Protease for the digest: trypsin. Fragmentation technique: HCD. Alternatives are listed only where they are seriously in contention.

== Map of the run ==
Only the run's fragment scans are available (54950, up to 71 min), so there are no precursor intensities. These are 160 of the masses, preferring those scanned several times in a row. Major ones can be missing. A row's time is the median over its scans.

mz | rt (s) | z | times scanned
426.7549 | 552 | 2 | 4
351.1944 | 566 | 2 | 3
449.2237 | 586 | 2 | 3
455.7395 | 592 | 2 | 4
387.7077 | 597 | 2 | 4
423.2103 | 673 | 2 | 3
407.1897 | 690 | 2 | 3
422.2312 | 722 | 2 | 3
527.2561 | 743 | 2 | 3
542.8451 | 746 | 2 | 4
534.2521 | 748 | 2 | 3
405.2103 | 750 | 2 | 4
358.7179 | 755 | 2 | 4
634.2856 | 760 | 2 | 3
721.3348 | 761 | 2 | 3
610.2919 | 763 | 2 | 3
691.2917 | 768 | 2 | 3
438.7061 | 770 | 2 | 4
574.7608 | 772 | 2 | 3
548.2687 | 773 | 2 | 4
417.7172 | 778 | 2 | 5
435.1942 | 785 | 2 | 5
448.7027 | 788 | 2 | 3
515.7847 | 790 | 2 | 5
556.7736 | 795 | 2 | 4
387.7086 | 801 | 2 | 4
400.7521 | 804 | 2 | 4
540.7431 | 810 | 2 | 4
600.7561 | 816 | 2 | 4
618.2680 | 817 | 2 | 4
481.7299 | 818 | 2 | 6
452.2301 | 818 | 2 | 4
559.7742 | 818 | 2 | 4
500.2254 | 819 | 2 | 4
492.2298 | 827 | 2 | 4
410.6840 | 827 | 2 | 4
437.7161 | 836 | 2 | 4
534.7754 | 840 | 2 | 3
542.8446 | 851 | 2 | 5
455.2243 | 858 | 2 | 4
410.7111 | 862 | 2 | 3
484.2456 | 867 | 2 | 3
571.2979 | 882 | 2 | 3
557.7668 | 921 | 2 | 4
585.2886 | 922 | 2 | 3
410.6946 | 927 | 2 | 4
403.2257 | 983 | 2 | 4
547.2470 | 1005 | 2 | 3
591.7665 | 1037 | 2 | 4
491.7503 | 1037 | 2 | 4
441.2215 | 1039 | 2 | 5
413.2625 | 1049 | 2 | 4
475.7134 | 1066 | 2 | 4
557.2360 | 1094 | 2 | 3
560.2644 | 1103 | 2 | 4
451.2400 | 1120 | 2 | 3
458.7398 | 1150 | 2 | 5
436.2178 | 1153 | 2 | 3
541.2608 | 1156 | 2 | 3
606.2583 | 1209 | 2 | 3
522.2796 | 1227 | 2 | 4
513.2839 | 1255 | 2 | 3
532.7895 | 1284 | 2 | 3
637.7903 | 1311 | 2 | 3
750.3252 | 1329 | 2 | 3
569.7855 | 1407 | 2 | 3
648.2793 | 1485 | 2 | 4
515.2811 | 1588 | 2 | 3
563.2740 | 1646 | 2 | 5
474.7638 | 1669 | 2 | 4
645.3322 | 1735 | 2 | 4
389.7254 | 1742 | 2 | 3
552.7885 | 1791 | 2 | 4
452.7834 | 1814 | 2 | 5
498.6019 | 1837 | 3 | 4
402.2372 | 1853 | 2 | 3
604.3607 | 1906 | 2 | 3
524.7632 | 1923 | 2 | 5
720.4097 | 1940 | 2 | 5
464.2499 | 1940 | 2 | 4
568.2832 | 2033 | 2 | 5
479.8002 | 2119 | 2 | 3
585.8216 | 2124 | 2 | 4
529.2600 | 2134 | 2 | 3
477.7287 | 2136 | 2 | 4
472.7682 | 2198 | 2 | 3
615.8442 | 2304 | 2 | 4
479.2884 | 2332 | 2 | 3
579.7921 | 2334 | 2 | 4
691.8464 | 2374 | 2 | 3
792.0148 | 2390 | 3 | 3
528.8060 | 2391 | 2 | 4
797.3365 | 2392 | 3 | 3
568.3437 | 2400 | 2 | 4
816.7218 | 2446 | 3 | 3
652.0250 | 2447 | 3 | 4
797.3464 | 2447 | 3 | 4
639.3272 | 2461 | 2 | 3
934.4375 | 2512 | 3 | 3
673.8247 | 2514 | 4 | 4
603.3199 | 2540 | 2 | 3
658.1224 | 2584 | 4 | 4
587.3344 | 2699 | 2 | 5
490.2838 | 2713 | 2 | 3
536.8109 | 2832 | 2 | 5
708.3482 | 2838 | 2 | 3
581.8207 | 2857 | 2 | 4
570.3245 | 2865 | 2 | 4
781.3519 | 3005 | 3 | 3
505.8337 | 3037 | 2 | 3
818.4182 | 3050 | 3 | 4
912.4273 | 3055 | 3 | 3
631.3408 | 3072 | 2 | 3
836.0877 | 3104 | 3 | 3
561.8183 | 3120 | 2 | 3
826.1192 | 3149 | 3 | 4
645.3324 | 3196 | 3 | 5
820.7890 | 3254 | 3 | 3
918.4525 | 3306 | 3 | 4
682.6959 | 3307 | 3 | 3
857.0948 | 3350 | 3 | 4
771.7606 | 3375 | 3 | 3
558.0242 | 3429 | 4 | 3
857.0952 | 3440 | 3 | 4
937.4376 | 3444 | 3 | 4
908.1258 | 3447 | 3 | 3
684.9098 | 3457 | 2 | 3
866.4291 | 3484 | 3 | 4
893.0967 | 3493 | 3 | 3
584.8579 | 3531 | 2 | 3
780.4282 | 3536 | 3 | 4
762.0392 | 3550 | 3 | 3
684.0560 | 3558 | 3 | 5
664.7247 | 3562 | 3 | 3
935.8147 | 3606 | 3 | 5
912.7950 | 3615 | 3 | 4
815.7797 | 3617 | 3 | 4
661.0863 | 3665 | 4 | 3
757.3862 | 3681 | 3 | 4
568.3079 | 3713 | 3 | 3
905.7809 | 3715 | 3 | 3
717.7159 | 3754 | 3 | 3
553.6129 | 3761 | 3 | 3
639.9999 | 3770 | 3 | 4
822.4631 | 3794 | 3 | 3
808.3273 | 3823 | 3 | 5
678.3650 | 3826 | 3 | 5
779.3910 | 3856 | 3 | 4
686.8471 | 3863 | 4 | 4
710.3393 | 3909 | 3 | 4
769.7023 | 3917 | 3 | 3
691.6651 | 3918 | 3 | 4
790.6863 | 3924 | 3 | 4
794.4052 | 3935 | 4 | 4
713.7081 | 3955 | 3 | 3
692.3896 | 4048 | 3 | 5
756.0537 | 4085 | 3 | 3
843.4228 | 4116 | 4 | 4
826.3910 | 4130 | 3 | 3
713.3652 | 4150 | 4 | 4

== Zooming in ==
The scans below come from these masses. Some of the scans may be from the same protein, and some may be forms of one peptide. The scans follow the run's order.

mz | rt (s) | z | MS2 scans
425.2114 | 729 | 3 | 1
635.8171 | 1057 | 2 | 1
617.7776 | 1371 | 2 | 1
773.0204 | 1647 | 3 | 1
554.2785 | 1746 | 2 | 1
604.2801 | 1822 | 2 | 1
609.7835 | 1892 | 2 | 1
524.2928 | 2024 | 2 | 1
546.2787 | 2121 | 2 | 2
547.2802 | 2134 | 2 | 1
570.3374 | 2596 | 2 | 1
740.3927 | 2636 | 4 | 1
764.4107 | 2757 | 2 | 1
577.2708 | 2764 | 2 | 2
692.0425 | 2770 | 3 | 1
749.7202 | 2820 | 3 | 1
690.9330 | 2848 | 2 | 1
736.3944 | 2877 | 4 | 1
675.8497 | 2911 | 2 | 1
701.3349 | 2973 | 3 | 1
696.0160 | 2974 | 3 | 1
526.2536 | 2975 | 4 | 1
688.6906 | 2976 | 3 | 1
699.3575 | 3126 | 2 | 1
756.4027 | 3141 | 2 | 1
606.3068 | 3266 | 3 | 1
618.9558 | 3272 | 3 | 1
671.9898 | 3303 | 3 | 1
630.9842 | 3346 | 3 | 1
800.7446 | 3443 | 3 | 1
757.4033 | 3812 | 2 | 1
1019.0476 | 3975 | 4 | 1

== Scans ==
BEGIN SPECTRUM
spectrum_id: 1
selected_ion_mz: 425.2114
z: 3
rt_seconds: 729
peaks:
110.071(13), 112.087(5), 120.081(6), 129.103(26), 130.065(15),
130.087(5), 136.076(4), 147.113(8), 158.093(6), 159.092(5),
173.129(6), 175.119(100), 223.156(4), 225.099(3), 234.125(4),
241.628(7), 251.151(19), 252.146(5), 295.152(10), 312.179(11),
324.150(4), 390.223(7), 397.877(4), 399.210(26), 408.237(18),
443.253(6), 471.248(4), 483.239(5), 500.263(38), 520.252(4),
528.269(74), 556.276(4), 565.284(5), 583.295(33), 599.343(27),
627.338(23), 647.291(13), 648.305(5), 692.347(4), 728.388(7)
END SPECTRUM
Ion assignments:
175.119: y1
312.179: y2
399.210: y3
500.263: y4
647.291: y5
324.150: y5++
471.248: b4
528.269: b5
627.338: b6
158.093: y1-NH3
295.152: y2-NH3
241.628: y4-H2O++
583.295: y5-CH4SO
443.253: a4
599.343: a6
225.099: int SH
110.071: Imm-H
112.087: Imm-R-NH3
159.092: Imm-W
Possible identities:
1. RAGWGVM(ox)TSHR - 99%

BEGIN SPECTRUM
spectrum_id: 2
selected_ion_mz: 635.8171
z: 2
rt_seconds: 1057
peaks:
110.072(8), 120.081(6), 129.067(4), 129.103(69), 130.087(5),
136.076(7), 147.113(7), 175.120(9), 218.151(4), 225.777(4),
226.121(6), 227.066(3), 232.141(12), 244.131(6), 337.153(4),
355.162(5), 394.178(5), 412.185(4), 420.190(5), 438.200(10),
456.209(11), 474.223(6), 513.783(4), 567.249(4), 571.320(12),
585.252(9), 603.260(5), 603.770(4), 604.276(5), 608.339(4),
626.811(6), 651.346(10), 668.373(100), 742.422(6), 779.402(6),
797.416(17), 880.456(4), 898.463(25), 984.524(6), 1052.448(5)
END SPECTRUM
Ion assignments:
175.120: y1
232.141: y2
571.320: y5
668.373: y6
797.416: y7
898.463: y8
513.783: y9++
474.223: b4
603.260: b5
651.346: y6-NH3
779.402: y7-H2O
880.456: y8-H2O
227.066: b2-H2O
355.162: b3-H2O
456.209: b4-H2O
585.252: b5-H2O
626.811: precursor-H2O++
244.131: int DK
Possible identities:
1. EDKTEPPLEGR - 99%

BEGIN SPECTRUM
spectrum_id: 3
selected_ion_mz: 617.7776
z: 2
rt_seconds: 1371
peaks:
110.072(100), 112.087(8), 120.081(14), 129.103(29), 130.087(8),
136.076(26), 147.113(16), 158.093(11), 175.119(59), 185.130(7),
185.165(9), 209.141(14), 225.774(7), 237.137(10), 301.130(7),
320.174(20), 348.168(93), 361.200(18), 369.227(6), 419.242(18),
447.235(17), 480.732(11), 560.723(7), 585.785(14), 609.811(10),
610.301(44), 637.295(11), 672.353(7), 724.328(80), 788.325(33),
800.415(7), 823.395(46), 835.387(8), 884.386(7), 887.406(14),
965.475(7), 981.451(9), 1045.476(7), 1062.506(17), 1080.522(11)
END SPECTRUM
Ion assignments:
175.119: y1
788.325: y6
348.168: b3
447.235: b4
158.093: y1-NH3
637.295: y5-CH4SO
724.328: y6-CH4SO
823.395: y7-CH4SO
320.174: a3
419.242: a4
585.785: precursor-CH4SO++
209.141: int VH-CO
237.137: int VH
110.072: Imm-H
112.087: Imm-R-NH3
136.076: Imm-Y
Possible identities:
1. (pyro)-QVHVSM(ox)EYSR - 90%

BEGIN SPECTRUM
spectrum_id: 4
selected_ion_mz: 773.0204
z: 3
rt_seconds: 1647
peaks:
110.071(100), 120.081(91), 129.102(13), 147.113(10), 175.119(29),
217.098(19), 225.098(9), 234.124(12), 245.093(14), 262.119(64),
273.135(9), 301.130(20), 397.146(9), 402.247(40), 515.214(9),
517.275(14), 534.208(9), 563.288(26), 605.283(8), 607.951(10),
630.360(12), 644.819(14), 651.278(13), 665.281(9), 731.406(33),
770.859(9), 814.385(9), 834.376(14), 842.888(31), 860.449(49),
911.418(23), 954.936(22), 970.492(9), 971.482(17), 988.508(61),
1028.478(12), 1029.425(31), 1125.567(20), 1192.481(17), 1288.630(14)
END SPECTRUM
Ion assignments:
175.119: y1
402.247: y3
517.275: y4
630.360: y5
731.406: y6
860.449: y7
988.508: y8
1125.567: y9
563.288: y9++
1288.630: y10
644.819: y10++
770.859: y12++
814.385: y13++
842.888: y14++
911.418: y15++
954.936: y16++
1028.478: y17++
262.119: b2
1029.425: b9
515.214: b9++
1192.481: b10
665.281: b11++
970.492: y8-H2O
971.482: y8-NH3
834.376: y14-NH3++
245.093: b2-NH3
234.124: a2
225.098: int SH
273.135: int YH-CO
301.130: int YH
397.146: int GSHD
110.071: Imm-H
120.081: Imm-F
Possible identities:
1. FNFSHGSHDYHQETIDNLR - 99%

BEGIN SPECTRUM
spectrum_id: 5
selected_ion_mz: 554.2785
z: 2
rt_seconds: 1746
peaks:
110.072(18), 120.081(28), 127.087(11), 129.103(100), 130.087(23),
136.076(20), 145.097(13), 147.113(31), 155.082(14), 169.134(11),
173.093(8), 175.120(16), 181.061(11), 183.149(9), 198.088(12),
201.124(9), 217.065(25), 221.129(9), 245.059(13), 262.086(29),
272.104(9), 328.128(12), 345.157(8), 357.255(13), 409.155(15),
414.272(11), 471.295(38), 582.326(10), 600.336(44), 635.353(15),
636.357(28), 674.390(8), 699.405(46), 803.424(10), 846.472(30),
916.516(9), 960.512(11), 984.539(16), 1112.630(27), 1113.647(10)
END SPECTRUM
Ion assignments:
147.113: y1
357.255: y3
414.272: y4
471.295: y5
600.336: y6
699.405: y7
846.472: y8
960.512: y9
262.086: b2
409.155: b3
129.103: y1-H2O
130.087: y1-NH3
582.326: y6-H2O
198.088: b2-CH4SO
245.059: b2-NH3
345.157: b3-CH4SO
127.087: int GP-CO
155.082: int GP
120.081: Imm-F
Possible identities:
1. M(ox)NFVEGGPIK - 99%

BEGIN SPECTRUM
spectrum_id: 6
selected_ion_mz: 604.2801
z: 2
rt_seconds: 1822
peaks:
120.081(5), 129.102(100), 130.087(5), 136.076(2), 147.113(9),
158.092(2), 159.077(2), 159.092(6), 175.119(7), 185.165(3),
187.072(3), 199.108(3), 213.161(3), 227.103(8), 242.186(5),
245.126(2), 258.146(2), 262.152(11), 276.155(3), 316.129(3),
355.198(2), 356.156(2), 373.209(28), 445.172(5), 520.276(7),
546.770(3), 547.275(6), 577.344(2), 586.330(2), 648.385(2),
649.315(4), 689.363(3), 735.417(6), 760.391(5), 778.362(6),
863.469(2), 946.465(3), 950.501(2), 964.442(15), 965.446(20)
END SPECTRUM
Ion assignments:
175.119: y1
245.126: y5++
689.363: y7
760.391: y8
946.465: y9
158.092: y1-NH3
159.092: Imm-W
Possible identities:
1. M(ox)NWASLGAGER - 90%
Apparently also in the isolation window: IKWEEFPEK, charge 2, m/z 603.31; its peaks: y1 147.113, b2 242.186, y2 276.155, y3 373.209, y4 520.276, y6 778.362, y7 964.442

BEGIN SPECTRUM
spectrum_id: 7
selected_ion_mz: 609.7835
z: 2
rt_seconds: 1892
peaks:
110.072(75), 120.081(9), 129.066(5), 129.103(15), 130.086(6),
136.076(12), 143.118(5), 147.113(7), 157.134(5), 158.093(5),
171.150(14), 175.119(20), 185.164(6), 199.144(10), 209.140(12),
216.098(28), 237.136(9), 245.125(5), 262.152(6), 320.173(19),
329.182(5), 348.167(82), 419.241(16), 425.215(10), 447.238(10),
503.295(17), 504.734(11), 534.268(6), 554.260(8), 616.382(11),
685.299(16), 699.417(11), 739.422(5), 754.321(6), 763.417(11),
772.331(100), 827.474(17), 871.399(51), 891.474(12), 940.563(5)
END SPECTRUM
Compared with scan 3, the neutral mass is about 15.99 Da lighter. Recurring here: that scan's b3, b4 and y1. Moved by the same mass: that scan's y6 to 772.331.
Ion assignments:
175.119: y1
262.152: y2
425.215: y3
554.260: y4
685.299: y5
772.331: y6
871.399: y7
504.734: y8++
348.167: b3
447.238: b4
534.268: b5
158.093: y1-NH3
245.125: y2-NH3
754.321: y6-H2O
320.173: a3
419.241: a4
209.140: int VH-CO
237.136: int VH
110.072: Imm-H
136.076: Imm-Y
Possible identities:
1. (pyro)-QVHVSMEYSR - 99%

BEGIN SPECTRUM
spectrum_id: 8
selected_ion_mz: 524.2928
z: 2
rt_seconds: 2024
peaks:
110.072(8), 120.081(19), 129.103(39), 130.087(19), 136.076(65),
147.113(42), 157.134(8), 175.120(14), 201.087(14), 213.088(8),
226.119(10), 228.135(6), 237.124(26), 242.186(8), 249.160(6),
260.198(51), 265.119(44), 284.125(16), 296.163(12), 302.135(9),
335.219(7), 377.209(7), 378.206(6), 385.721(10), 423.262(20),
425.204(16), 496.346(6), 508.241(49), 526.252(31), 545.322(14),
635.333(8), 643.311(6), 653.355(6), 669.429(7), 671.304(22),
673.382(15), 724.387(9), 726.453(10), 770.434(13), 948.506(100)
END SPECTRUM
Ion assignments:
147.113: y1
669.429: y7
335.219: y7++
726.453: y8
129.103: y1-H2O
130.087: y1-NH3
136.076: Imm-Y
Possible identities:
1. GTYGPAILAGK - 75%
2. VFQQEGVIK - 10%

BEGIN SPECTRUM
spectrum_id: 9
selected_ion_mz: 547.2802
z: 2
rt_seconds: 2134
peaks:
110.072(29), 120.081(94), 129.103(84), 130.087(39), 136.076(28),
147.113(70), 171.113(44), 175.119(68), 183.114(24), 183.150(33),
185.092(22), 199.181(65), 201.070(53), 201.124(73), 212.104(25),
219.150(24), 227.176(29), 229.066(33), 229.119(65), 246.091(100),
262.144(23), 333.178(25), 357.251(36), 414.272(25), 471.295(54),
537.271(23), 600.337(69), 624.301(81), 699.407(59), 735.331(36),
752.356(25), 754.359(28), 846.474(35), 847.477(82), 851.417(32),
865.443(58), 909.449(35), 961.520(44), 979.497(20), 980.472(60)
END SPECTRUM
Ion assignments:
147.113: y1
357.251: y3
414.272: y4
471.295: y5
600.337: y6
699.407: y7
846.474: y8
246.091: b2
129.103: y1-H2O
130.087: y1-NH3
229.066: b2-NH3
212.104: int GGP
120.081: Imm-F
847.477: y8 M+1
Possible identities:
1. MNFVEGGPIK as its M+2 isotope - 90%

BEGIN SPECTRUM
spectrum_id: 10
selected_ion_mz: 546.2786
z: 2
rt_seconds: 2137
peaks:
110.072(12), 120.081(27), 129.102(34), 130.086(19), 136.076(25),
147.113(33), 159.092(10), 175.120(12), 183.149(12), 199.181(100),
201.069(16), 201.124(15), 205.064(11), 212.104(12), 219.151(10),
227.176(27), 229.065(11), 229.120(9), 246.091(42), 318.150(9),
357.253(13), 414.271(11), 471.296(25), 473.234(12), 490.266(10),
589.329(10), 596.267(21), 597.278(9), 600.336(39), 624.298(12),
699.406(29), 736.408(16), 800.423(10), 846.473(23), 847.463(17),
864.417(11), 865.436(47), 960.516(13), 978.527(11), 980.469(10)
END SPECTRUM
Relative to scan 5, this peptide measures about 16.00 Da lighter. The peaks in common include that scan's y1, y3, y4, y5, y6, y7, y8 and y9. Moved by the same mass: scan 5's b2 to 246.091.
Ion assignments:
147.113: y1
357.253: y3
414.271: y4
471.296: y5
600.336: y6
699.406: y7
846.473: y8
960.516: y9
246.091: b2
129.102: y1-H2O
130.086: y1-NH3
229.065: b2-NH3
212.104: int GGP
120.081: Imm-F
Possible identities:
1. MNFVEGGPIK - 99%

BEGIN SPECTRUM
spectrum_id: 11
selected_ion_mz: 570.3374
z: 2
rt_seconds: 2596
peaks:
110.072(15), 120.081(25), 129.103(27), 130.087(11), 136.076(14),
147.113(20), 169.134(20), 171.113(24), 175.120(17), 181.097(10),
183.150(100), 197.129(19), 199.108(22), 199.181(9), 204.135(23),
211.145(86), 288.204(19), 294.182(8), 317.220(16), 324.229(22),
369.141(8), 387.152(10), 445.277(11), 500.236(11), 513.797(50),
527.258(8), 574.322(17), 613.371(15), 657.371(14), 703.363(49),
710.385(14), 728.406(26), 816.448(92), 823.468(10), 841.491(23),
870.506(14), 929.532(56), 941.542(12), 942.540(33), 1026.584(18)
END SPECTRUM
Ion assignments:
147.113: y1
204.135: y2
317.220: y3
445.277: y4
574.322: y5
703.363: y6
816.448: y7
929.532: y8
1026.584: y9
513.797: y9++
211.145: b2
324.229: b3
129.103: y1-H2O
130.087: y1-NH3
183.150: a2
171.113: int LG
369.141: int EEQ-H2O
387.152: int EEQ
500.236: int IEEQ
Possible identities:
1. LPLIEEQLGK - 99%

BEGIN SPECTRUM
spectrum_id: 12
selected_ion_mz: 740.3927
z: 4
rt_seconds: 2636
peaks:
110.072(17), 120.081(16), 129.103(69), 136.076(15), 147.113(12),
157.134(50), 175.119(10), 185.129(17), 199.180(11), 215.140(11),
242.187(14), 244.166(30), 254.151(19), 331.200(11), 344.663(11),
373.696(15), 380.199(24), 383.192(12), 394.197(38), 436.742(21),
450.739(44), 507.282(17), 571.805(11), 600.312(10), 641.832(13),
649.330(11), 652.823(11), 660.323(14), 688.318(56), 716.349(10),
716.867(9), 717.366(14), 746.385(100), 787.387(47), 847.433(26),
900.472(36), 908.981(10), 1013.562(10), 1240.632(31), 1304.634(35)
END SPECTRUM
Ion assignments:
147.113: y1
244.166: y2
331.200: y3
649.330: y6
746.385: y7
373.696: y7++
847.433: y8
1304.634: y12
652.823: y12++
716.867: y13++
908.981: y17++
185.129: b2
688.318: b6
344.663: b6++
787.387: b7
394.197: b7++
900.472: b8
450.739: b8++
1013.562: b9
507.282: b9++
571.805: b10++
600.312: b11++
129.103: y1-H2O
1240.632: y12-CH4SO
641.832: b12-H2O++
157.134: a2
660.323: a6
215.140: int TL
242.187: int LK
110.072: Imm-H
120.081: Imm-F
717.366: y13++ M+1
Possible identities:
1. ALNDHHVLLEGTLLKPNM(ox)VTPGFNSPK - 70%
2. none of these - 30%

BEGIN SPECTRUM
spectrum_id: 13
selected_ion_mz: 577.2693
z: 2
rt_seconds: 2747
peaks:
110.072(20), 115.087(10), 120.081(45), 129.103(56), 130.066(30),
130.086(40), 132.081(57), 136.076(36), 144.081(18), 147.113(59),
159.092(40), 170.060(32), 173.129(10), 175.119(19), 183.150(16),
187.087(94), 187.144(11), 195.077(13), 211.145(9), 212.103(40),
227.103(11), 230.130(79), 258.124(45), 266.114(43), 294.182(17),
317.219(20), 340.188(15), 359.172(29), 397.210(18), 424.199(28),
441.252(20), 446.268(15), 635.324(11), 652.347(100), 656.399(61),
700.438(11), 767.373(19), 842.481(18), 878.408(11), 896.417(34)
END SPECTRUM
Ion assignments:
147.113: y1
294.182: y2
441.252: y3
652.347: y5
767.373: y6
896.417: y7
258.124: b2
129.103: y1-H2O
130.086: y1-NH3
635.324: y5-NH3
878.408: y7-H2O
230.130: a2
359.172: a3
212.103: int PN
120.081: Imm-F
159.092: Imm-W
Possible identities:
1. AWEDPNFFK - 99%

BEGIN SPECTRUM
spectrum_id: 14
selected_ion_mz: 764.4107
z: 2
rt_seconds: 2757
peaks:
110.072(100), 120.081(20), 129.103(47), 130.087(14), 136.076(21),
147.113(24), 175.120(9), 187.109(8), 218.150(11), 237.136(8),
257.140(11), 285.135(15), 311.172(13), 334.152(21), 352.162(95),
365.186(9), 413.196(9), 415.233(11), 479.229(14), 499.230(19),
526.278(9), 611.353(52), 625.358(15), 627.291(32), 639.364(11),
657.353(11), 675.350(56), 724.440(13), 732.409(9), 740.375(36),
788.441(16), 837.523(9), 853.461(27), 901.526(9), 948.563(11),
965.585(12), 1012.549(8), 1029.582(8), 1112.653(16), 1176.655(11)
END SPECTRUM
Ion assignments:
147.113: y1
218.150: y2
365.186: y3
479.229: y4
675.350: y6
788.441: y7
901.526: y8
1029.582: y9
1176.655: y10
657.353: y11++
352.162: b3
499.230: b4
627.291: b5
740.375: b6
853.461: b7
129.103: y1-H2O
130.087: y1-NH3
415.233: y4-CH4SO
611.353: y6-CH4SO
724.440: y7-CH4SO
837.523: y8-CH4SO
965.585: y9-CH4SO
1012.549: y9-NH3
1112.653: y10-CH4SO
625.358: y11-CH4SO++
334.152: b3-H2O
187.109: a2
732.409: precursor-CH4SO++
237.136: int VH
257.140: int HF-CO
285.135: int HF
311.172: int PVN
413.196: int HFQ
526.278: int HFQL
110.072: Imm-H
120.081: Imm-F
Possible identities:
1. DVHFQLLPVNM(ox)AK - 90%

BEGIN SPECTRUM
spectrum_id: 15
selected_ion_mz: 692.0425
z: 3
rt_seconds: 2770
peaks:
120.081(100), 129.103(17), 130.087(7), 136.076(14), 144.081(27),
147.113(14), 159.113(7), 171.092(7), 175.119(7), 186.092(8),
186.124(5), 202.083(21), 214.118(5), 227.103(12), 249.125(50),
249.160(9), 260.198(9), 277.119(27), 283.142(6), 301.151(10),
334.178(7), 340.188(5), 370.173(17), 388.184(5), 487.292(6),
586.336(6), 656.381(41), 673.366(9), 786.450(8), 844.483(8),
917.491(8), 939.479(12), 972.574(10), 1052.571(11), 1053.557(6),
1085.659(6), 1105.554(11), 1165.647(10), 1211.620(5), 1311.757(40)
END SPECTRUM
Ion assignments:
147.113: y1
260.198: y2
844.483: y7
972.574: y8
1085.659: y9
1311.757: y11
656.381: y11++
277.119: b2
129.103: y1-H2O
130.087: y1-NH3
249.125: a2
186.124: int NV-CO
202.083: int SN
214.118: int NV
227.103: int PE
283.142: int SNV-H2O
301.151: int SNV
340.188: int PEI
388.184: int SNVS
120.081: Imm-F
Possible identities:
1. FESNVSVPEIKEDQVLIK - 90%

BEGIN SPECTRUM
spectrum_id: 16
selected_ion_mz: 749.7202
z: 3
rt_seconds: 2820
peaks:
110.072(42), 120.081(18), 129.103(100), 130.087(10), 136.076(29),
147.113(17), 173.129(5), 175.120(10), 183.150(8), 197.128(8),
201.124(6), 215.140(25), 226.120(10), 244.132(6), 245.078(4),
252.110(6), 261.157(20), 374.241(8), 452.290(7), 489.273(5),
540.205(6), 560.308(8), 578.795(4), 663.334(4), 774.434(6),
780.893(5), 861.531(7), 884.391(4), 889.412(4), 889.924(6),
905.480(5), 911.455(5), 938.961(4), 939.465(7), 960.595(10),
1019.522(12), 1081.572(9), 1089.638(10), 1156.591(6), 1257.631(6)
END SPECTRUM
Ion assignments:
147.113: y1
261.157: y2
374.241: y3
489.273: y4
560.308: y5
774.434: y7
905.480: y8
1019.522: y9
1156.591: y10
578.795: y10++
1257.631: y11
938.961: y16++
129.103: y1-H2O
130.087: y1-NH3
244.132: y2-NH3
452.290: b4-H2O
215.140: a2
245.078: int DE
252.110: int HN
110.072: Imm-H
136.076: Imm-Y
939.465: y16++ M+1
Possible identities:
1. EIKVDEYITHNMTLADINK - 90%

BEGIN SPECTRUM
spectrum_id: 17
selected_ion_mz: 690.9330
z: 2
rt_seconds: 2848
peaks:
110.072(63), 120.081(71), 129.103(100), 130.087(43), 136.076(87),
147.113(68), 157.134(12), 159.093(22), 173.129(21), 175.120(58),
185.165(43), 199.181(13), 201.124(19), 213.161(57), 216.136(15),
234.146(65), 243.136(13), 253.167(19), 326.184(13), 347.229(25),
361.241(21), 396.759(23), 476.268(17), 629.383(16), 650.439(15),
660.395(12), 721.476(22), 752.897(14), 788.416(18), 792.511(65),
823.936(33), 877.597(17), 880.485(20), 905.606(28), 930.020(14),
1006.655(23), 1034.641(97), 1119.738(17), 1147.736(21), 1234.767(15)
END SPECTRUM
Ion assignments:
147.113: y1
234.146: y2
347.229: y3
476.268: y4
660.395: y6
650.439: b6
721.476: b7
361.241: b7++
792.511: b8
396.759: b8++
905.606: b9
1034.641: b10
1147.736: b11
1234.767: b12
129.103: y1-H2O
130.087: y1-NH3
216.136: y2-H2O
253.167: b2-NH3
877.597: a9
173.129: int LS-CO
201.124: int LS
243.136: int LE
Possible identities:
1. LRVPAIAALELSK - 99%

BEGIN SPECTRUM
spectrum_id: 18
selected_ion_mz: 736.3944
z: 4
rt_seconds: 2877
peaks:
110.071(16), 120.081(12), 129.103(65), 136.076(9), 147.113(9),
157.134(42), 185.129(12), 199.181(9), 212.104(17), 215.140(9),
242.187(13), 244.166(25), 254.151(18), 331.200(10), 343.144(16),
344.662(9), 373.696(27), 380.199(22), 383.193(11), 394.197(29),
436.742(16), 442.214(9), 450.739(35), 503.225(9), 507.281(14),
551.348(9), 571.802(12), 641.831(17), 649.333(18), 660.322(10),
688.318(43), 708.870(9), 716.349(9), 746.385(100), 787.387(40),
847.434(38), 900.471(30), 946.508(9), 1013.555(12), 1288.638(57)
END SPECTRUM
Ion assignments:
147.113: y1
244.166: y2
331.200: y3
649.333: y6
746.385: y7
373.696: y7++
847.434: y8
946.508: y9
1288.638: y12
708.870: y13++
185.129: b2
688.318: b6
344.662: b6++
787.387: b7
394.197: b7++
900.471: b8
450.739: b8++
1013.555: b9
507.281: b9++
571.802: b10++
129.103: y1-H2O
641.831: b12-H2O++
157.134: a2
660.322: a6
212.104: int PN
215.140: int TL
242.187: int LK
343.144: int PNM
442.214: int PNMV
503.225: int PGFNS
110.071: Imm-H
120.081: Imm-F
Possible identities:
1. ALNDHHVLLEGTLLKPNMVTPGFNSPK - 75%
2. none of these - 25%

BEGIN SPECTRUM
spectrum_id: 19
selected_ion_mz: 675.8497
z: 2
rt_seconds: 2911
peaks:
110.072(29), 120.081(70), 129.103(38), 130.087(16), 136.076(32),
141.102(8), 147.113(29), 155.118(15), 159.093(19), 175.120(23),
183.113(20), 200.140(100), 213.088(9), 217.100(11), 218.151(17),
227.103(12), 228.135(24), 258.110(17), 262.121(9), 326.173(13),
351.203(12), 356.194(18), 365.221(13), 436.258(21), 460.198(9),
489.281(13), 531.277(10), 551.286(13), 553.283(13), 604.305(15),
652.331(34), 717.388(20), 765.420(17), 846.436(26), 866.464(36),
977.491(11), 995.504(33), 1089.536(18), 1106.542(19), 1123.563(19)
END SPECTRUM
Ion assignments:
147.113: y1
218.151: y2
365.221: y3
436.258: y4
551.286: y5
652.331: y6
765.420: y7
866.464: y8
995.504: y9
1123.563: y10
228.135: b2
356.194: b3
129.103: y1-H2O
130.087: y1-NH3
977.491: y9-H2O
1106.542: y10-NH3
553.283: y10-H2O++
200.140: a2
258.110: int QE
120.081: Imm-F
Possible identities:
1. NLQETLTDAFAK - 99%

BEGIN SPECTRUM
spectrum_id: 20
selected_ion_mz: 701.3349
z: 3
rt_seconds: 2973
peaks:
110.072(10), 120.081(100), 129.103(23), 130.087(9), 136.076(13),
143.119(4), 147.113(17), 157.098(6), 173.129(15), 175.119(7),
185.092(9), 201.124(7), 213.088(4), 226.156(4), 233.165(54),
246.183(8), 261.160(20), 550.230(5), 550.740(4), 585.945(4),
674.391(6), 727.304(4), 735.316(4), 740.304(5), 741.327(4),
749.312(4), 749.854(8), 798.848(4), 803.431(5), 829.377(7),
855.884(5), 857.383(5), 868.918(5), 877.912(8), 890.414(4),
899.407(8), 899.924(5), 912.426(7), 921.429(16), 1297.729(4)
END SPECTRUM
Ion assignments:
147.113: y1
246.183: y2
173.129: y3++
674.391: y7
803.431: y8
877.912: y17++
921.429: y18++
261.160: b2
129.103: y1-H2O
130.087: y1-NH3
912.426: y18-H2O++
233.165: a2
157.098: int SP-CO
185.092: int SP
201.124: int LS
120.081: Imm-F
Possible identities:
1. FLSPSEVSVDTVEGGNTVVK, carrying a calcium ion in place of two protons (+37.947 Da) at an undetermined site - 40%
2. none of these - 60%

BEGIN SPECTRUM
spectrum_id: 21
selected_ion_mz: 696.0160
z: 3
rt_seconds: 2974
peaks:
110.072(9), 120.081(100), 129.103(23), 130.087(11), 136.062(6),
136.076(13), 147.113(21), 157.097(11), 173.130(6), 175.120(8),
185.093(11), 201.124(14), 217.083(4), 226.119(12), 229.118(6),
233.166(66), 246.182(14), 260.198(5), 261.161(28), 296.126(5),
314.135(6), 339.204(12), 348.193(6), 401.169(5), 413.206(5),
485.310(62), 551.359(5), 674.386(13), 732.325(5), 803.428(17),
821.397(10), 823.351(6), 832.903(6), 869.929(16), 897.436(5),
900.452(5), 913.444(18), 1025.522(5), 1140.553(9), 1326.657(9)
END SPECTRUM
Ion assignments:
147.113: y1
246.182: y2
173.130: y3++
674.386: y7
413.206: y8++
1025.522: y10
1140.553: y11
1326.657: y13
821.397: y16++
869.929: y17++
913.444: y18++
261.161: b2
348.193: b3
129.103: y1-H2O
130.087: y1-NH3
233.166: a2
157.097: int SP-CO
185.093: int SP
201.124: int LS
217.083: int SE
229.118: int EV
296.126: int PSE-H2O
314.135: int PSE
401.169: int SPSE
120.081: Imm-F
Possible identities:
1. FLSPSEVSVDTVEGGNTVVK and a sodium ion in place of a proton (+21.982 Da), position not fixed by the fragments - 90%

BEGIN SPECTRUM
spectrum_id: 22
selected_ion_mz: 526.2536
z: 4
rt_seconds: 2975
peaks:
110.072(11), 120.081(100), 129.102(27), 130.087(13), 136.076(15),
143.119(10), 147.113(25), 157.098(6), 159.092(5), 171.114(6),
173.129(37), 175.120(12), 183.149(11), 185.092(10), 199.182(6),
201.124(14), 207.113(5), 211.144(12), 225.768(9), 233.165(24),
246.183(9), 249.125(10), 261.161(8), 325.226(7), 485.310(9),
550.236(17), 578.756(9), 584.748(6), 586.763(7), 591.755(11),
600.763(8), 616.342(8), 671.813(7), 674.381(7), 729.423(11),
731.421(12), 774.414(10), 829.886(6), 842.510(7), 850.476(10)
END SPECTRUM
Ion assignments:
147.113: y1
246.183: y2
173.129: y3++
674.381: y7
578.756: y11++
671.813: y13++
261.161: b2
129.102: y1-H2O
130.087: y1-NH3
233.165: a2
157.098: int SP-CO
185.092: int SP
201.124: int LS
120.081: Imm-F
Possible identities:
1. FLSPSEVSVDTVEGGNTVVK with a calcium ion in place of two protons (+37.947 Da) (unlocalised) - 40%
2. none of these - 60%

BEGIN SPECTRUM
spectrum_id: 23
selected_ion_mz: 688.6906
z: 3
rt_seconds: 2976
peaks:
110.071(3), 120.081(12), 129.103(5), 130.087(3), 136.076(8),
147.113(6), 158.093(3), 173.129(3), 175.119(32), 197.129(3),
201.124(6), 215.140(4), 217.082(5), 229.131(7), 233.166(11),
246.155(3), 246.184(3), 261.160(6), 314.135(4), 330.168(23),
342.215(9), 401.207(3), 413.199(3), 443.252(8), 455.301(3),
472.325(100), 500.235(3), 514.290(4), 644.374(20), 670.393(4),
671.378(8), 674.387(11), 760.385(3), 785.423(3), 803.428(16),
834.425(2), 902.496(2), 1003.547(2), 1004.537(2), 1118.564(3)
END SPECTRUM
Against scan 21, this peptide measures about 21.98 Da lighter. The peaks in common include that scan's b2, y1, y2, y3++ and y7. Shifted by that mass: scan 21's y10 to 1003.547, y11 to 1118.564.
Ion assignments:
147.113: y1
246.184: y2
173.129: y3++
674.387: y7
803.428: y8
902.496: y9
1003.547: y10
1118.564: y11
261.160: b2
760.385: b7
129.103: y1-H2O
130.087: y1-NH3
215.140: y4-NH3++
785.423: y8-H2O
233.166: a2
314.135: int PSE
330.168: int TVE
401.207: int VSVD
500.235: int PSEVS
120.081: Imm-F
Possible identities:
1. FLSPSEVSVDTVEGGNTVVK - 99%

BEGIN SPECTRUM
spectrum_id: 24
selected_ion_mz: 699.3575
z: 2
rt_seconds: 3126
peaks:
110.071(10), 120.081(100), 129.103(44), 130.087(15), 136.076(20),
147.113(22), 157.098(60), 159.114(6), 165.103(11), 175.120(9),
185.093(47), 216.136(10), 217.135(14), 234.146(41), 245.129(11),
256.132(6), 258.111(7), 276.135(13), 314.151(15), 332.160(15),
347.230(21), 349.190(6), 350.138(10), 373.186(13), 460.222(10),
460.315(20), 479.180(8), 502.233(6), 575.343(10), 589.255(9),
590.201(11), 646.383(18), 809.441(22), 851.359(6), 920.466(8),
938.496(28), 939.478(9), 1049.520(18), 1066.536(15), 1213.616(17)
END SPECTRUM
Ion assignments:
147.113: y1
234.146: y2
347.230: y3
460.315: y4
575.343: y5
646.383: y6
809.441: y7
938.496: y8
1066.536: y9
1213.616: y10
185.093: b2
332.160: b3
460.222: b4
589.255: b5
129.103: y1-H2O
130.087: y1-NH3
216.136: y2-H2O
920.466: y8-H2O
1049.520: y9-NH3
314.151: b3-H2O
157.098: a2
217.135: int PF-CO
245.129: int PF
258.111: int QE
276.135: int FQ
350.138: int YAD
373.186: int PFQ
479.180: int EYAD
502.233: int PFQE
120.081: Imm-F
136.076: Imm-Y
Possible identities:
1. SPFQEYADILSK - 90%

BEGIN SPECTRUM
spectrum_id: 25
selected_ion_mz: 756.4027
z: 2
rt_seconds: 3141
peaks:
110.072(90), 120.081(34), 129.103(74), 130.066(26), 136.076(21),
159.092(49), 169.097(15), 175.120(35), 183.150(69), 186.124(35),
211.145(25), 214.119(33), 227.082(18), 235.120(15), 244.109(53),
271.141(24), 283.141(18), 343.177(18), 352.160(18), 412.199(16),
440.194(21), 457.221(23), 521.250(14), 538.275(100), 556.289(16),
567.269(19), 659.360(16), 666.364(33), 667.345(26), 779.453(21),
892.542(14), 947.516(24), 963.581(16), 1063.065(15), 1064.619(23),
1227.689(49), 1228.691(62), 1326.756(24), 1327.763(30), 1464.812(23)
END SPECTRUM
Ion assignments:
659.360: y6
352.160: b3
129.103: y1-H2O
110.072: Imm-H
120.081: Imm-F
Possible identities:
1. DVHFQLLPVNMAK - 60%
2. AAAEALERQPSGRR - 5%
3. none of these - 35%
Apparently also in the isolation window: WGVNVQPLSGSPANFHVYTALLKPHER, charge 4, m/z 755.15; its peaks: y1 175.120, b2 244.109, b3 343.177, b4 457.221, y4 538.275, b5 556.289, y5 666.364, y6 779.453, y7 892.542, y9 1064.619, y10 1227.689, y11 1326.756

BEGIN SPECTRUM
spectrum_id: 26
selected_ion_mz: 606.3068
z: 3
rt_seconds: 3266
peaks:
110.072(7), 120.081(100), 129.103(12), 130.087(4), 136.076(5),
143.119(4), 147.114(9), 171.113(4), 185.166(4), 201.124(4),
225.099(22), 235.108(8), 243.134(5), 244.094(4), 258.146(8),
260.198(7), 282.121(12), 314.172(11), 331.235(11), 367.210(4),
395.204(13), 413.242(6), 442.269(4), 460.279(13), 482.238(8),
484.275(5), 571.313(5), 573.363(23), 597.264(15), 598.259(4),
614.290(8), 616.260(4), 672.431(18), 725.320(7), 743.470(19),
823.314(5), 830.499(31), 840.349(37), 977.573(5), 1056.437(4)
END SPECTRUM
Ion assignments:
147.114: y1
260.198: y2
331.235: y3
460.279: y4
573.363: y5
672.431: y6
743.470: y7
830.499: y8
977.573: y9
225.099: b2
282.121: b3
395.204: b4
482.238: b5
597.264: b6
725.320: b7
840.349: b8
129.103: y1-H2O
130.087: y1-NH3
442.269: y4-H2O
1056.437: b10-H2O
367.210: a4
143.119: int GL-CO
171.113: int GL
201.124: int LS
235.108: int FS
243.134: int IE
244.094: int DQ
258.146: int GLS
314.172: int IEA
413.242: int AVIE
110.072: Imm-H
120.081: Imm-F
Possible identities:
1. SHGLSDQDFSAVIEALK - 99%

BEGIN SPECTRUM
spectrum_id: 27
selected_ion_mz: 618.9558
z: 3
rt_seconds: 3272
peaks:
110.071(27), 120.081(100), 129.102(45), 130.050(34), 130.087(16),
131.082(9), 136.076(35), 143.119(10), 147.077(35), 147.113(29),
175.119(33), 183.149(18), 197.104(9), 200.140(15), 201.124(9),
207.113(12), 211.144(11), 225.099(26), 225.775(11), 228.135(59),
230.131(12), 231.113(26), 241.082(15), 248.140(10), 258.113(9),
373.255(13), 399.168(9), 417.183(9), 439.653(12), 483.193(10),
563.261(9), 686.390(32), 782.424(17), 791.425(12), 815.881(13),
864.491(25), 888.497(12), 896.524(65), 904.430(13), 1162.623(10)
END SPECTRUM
Ion assignments:
147.113: y1
815.881: y15++
225.099: b2
439.653: b8++
129.102: y1-H2O
130.087: y1-NH3
197.104: a2
110.071: Imm-H
120.081: Imm-F
Possible identities:
1. SHGLSDQDFSAVIEALK, carrying a calcium ion in place of two protons (+37.947 Da) at an undetermined site - 40%
2. none of these - 60%

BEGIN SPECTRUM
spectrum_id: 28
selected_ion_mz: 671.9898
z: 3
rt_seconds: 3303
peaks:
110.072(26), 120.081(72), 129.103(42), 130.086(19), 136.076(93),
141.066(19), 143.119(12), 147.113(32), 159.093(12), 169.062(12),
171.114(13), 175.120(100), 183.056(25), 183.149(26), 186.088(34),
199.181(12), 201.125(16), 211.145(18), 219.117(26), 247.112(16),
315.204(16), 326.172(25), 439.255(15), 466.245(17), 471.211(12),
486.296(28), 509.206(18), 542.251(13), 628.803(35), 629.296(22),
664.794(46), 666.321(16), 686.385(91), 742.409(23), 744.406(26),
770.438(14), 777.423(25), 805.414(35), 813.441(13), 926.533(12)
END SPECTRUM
Ion assignments:
175.120: y1
686.385: y6
186.088: b2
169.062: b2-NH3
666.321: precursor-NH3+++
120.081: Imm-F
Possible identities:
1. ANTTFASAIQIGDPVSIDR with a calcium ion in place of two protons (+37.947 Da); the site is not settled - 40%
2. none of these - 60%

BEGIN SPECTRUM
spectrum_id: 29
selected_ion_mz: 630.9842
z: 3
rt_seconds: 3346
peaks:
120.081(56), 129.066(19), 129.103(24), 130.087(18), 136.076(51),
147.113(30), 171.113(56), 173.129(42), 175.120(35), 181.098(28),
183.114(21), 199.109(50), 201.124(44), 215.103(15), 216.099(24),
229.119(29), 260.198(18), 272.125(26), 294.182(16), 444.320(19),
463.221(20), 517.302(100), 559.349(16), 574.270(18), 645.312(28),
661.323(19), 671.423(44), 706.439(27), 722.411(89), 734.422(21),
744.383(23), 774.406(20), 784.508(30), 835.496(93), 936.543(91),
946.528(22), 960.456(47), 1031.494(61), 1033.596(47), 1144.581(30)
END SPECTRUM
Ion assignments:
175.120: y1
574.270: y4
645.312: y5
744.383: y6
960.456: y8
1031.494: y9
1144.581: y10
129.066: b2
216.099: b3
272.125: int GDV
120.081: Imm-F
Possible identities:
1. GASIGDVFLASEVAFHDR - 99%
Apparently also in the isolation window: LDPTIYDALIK, charge 2, m/z 631.36; its peaks: y1 147.113, b2 229.119, y2 260.198, y4 444.320, y5 559.349, y6 722.411, y7 835.496, y8 936.543, y9 1033.596

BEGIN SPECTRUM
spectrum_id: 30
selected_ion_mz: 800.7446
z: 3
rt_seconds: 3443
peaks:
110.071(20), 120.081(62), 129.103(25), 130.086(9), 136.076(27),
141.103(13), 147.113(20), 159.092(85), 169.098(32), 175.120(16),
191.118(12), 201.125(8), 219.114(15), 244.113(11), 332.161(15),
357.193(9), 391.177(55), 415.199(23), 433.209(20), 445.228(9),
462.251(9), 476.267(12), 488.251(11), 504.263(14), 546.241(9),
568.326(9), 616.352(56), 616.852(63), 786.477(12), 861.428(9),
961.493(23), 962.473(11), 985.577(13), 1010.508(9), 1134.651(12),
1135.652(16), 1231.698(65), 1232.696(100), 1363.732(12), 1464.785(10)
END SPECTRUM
Ion assignments:
175.120: y1
861.428: y15++
961.493: y17++
219.114: b2
332.161: y3-NH3
191.118: a2
120.081: Imm-F
136.076: Imm-Y
Possible identities:
1. FAFLSLGRPEYLQDSDIVSSR - 60%
2. none of these - 40%

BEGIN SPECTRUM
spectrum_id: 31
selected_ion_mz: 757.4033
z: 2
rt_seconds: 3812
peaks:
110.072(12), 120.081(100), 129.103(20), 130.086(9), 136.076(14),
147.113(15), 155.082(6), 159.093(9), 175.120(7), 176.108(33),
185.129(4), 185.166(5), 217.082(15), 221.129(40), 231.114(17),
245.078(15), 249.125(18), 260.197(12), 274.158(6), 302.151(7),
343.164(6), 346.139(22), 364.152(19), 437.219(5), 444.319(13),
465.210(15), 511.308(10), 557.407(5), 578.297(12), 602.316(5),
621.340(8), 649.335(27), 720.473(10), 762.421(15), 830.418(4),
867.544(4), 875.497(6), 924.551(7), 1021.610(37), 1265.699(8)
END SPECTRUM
Ion assignments:
147.113: y1
260.197: y2
444.319: y4
557.407: y5
720.473: y6
867.544: y7
924.551: y8
1021.610: y9
511.308: y9++
1265.699: y11
249.125: b2
364.152: b3
129.103: y1-H2O
130.086: y1-NH3
231.114: b2-H2O
346.139: b3-H2O
221.129: a2
155.082: int PG
185.129: int LA
217.082: int TD
245.078: int DE
302.151: int PGF
578.297: int PGFYL
649.335: int PGFYLA
120.081: Imm-F
136.076: Imm-Y
Possible identities:
1. FTDEPGFYLAILK - 99%

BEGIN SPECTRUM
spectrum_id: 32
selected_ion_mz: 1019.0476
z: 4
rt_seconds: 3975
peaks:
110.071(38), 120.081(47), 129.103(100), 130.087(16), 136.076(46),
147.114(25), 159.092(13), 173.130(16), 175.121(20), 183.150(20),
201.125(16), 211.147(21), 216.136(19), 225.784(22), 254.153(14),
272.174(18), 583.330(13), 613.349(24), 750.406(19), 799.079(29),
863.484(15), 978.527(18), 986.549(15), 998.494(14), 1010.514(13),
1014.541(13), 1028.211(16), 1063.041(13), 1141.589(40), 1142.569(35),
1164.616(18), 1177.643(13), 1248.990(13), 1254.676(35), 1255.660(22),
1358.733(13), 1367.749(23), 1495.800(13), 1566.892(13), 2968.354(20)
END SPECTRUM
Ion assignments:
175.121: y1
272.174: y2
613.349: y5
750.406: y6
863.484: y7
978.527: y8
1141.589: y9
1254.676: y10
1367.749: y11
1495.800: y12
583.330: b6
1010.514: b19-NH3++
1014.541: precursor-H2O++++
254.153: int PGV
110.071: Imm-H
136.076: Imm-Y
Possible identities:
1. NSKPGVPLISPPPHHDIYSIEDLAQLIYDLHQVNPR - 90%

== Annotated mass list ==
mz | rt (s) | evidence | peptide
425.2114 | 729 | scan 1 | RAGWGVM(ox)TSHR
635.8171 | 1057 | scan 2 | EDKTEPPLEGR
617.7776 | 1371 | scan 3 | (pyro)-QVHVSM(ox)EYSR
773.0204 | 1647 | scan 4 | FNFSHGSHDYHQETIDNLR
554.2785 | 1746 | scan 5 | M(ox)NFVEGGPIK
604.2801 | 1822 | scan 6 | M(ox)NWASLGAGER
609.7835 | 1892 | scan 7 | (pyro)-QVHVSMEYSR
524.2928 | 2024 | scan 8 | GTYGPAILAGK (uncertain)
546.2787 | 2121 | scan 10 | MNFVEGGPIK
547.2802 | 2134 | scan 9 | MNFVEGGPIK as its M+2 isotope
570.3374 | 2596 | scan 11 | LPLIEEQLGK
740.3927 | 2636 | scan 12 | ALNDHHVLLEGTLLKPNM(ox)VTPGFNSPK (uncertain)
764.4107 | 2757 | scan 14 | DVHFQLLPVNM(ox)AK
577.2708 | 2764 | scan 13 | AWEDPNFFK
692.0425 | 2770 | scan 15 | FESNVSVPEIKEDQVLIK
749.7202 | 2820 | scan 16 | EIKVDEYITHNMTLADINK
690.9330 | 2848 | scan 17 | LRVPAIAALELSK
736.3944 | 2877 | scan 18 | ALNDHHVLLEGTLLKPNMVTPGFNSPK (uncertain)
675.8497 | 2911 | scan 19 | NLQETLTDAFAK
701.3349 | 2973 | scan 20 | FLSPSEVSVDTVEGGNTVVK, carrying a calcium ion in place of two protons (+37.947 Da) at an undetermined site (only a guess)
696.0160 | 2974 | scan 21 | FLSPSEVSVDTVEGGNTVVK with a sodium ion in place of a proton (+21.982 Da); the site is not settled
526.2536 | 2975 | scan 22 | FLSPSEVSVDTVEGGNTVVK with a calcium ion in place of two protons (+37.947 Da) (unlocalised) (only a guess)
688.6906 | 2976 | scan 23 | FLSPSEVSVDTVEGGNTVVK
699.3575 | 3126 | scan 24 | SPFQEYADILSK
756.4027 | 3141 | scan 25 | DVHFQLLPVNMAK (uncertain)
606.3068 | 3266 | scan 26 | SHGLSDQDFSAVIEALK
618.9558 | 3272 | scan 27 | SHGLSDQDFSAVIEALK, carrying a calcium ion in place of two protons (+37.947 Da) at an undetermined site (only a guess)
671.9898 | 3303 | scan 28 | ANTTFASAIQIGDPVSIDR and a calcium ion in place of two protons (+37.947 Da), position not fixed by the fragments (only a guess)
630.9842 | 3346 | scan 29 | GASIGDVFLASEVAFHDR
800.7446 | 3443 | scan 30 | FAFLSLGRPEYLQDSDIVSSR (uncertain)
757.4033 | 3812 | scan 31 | FTDEPGFYLAILK
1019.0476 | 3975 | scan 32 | NSKPGVPLISPPPHHDIYSIEDLAQLIYDLHQVNPR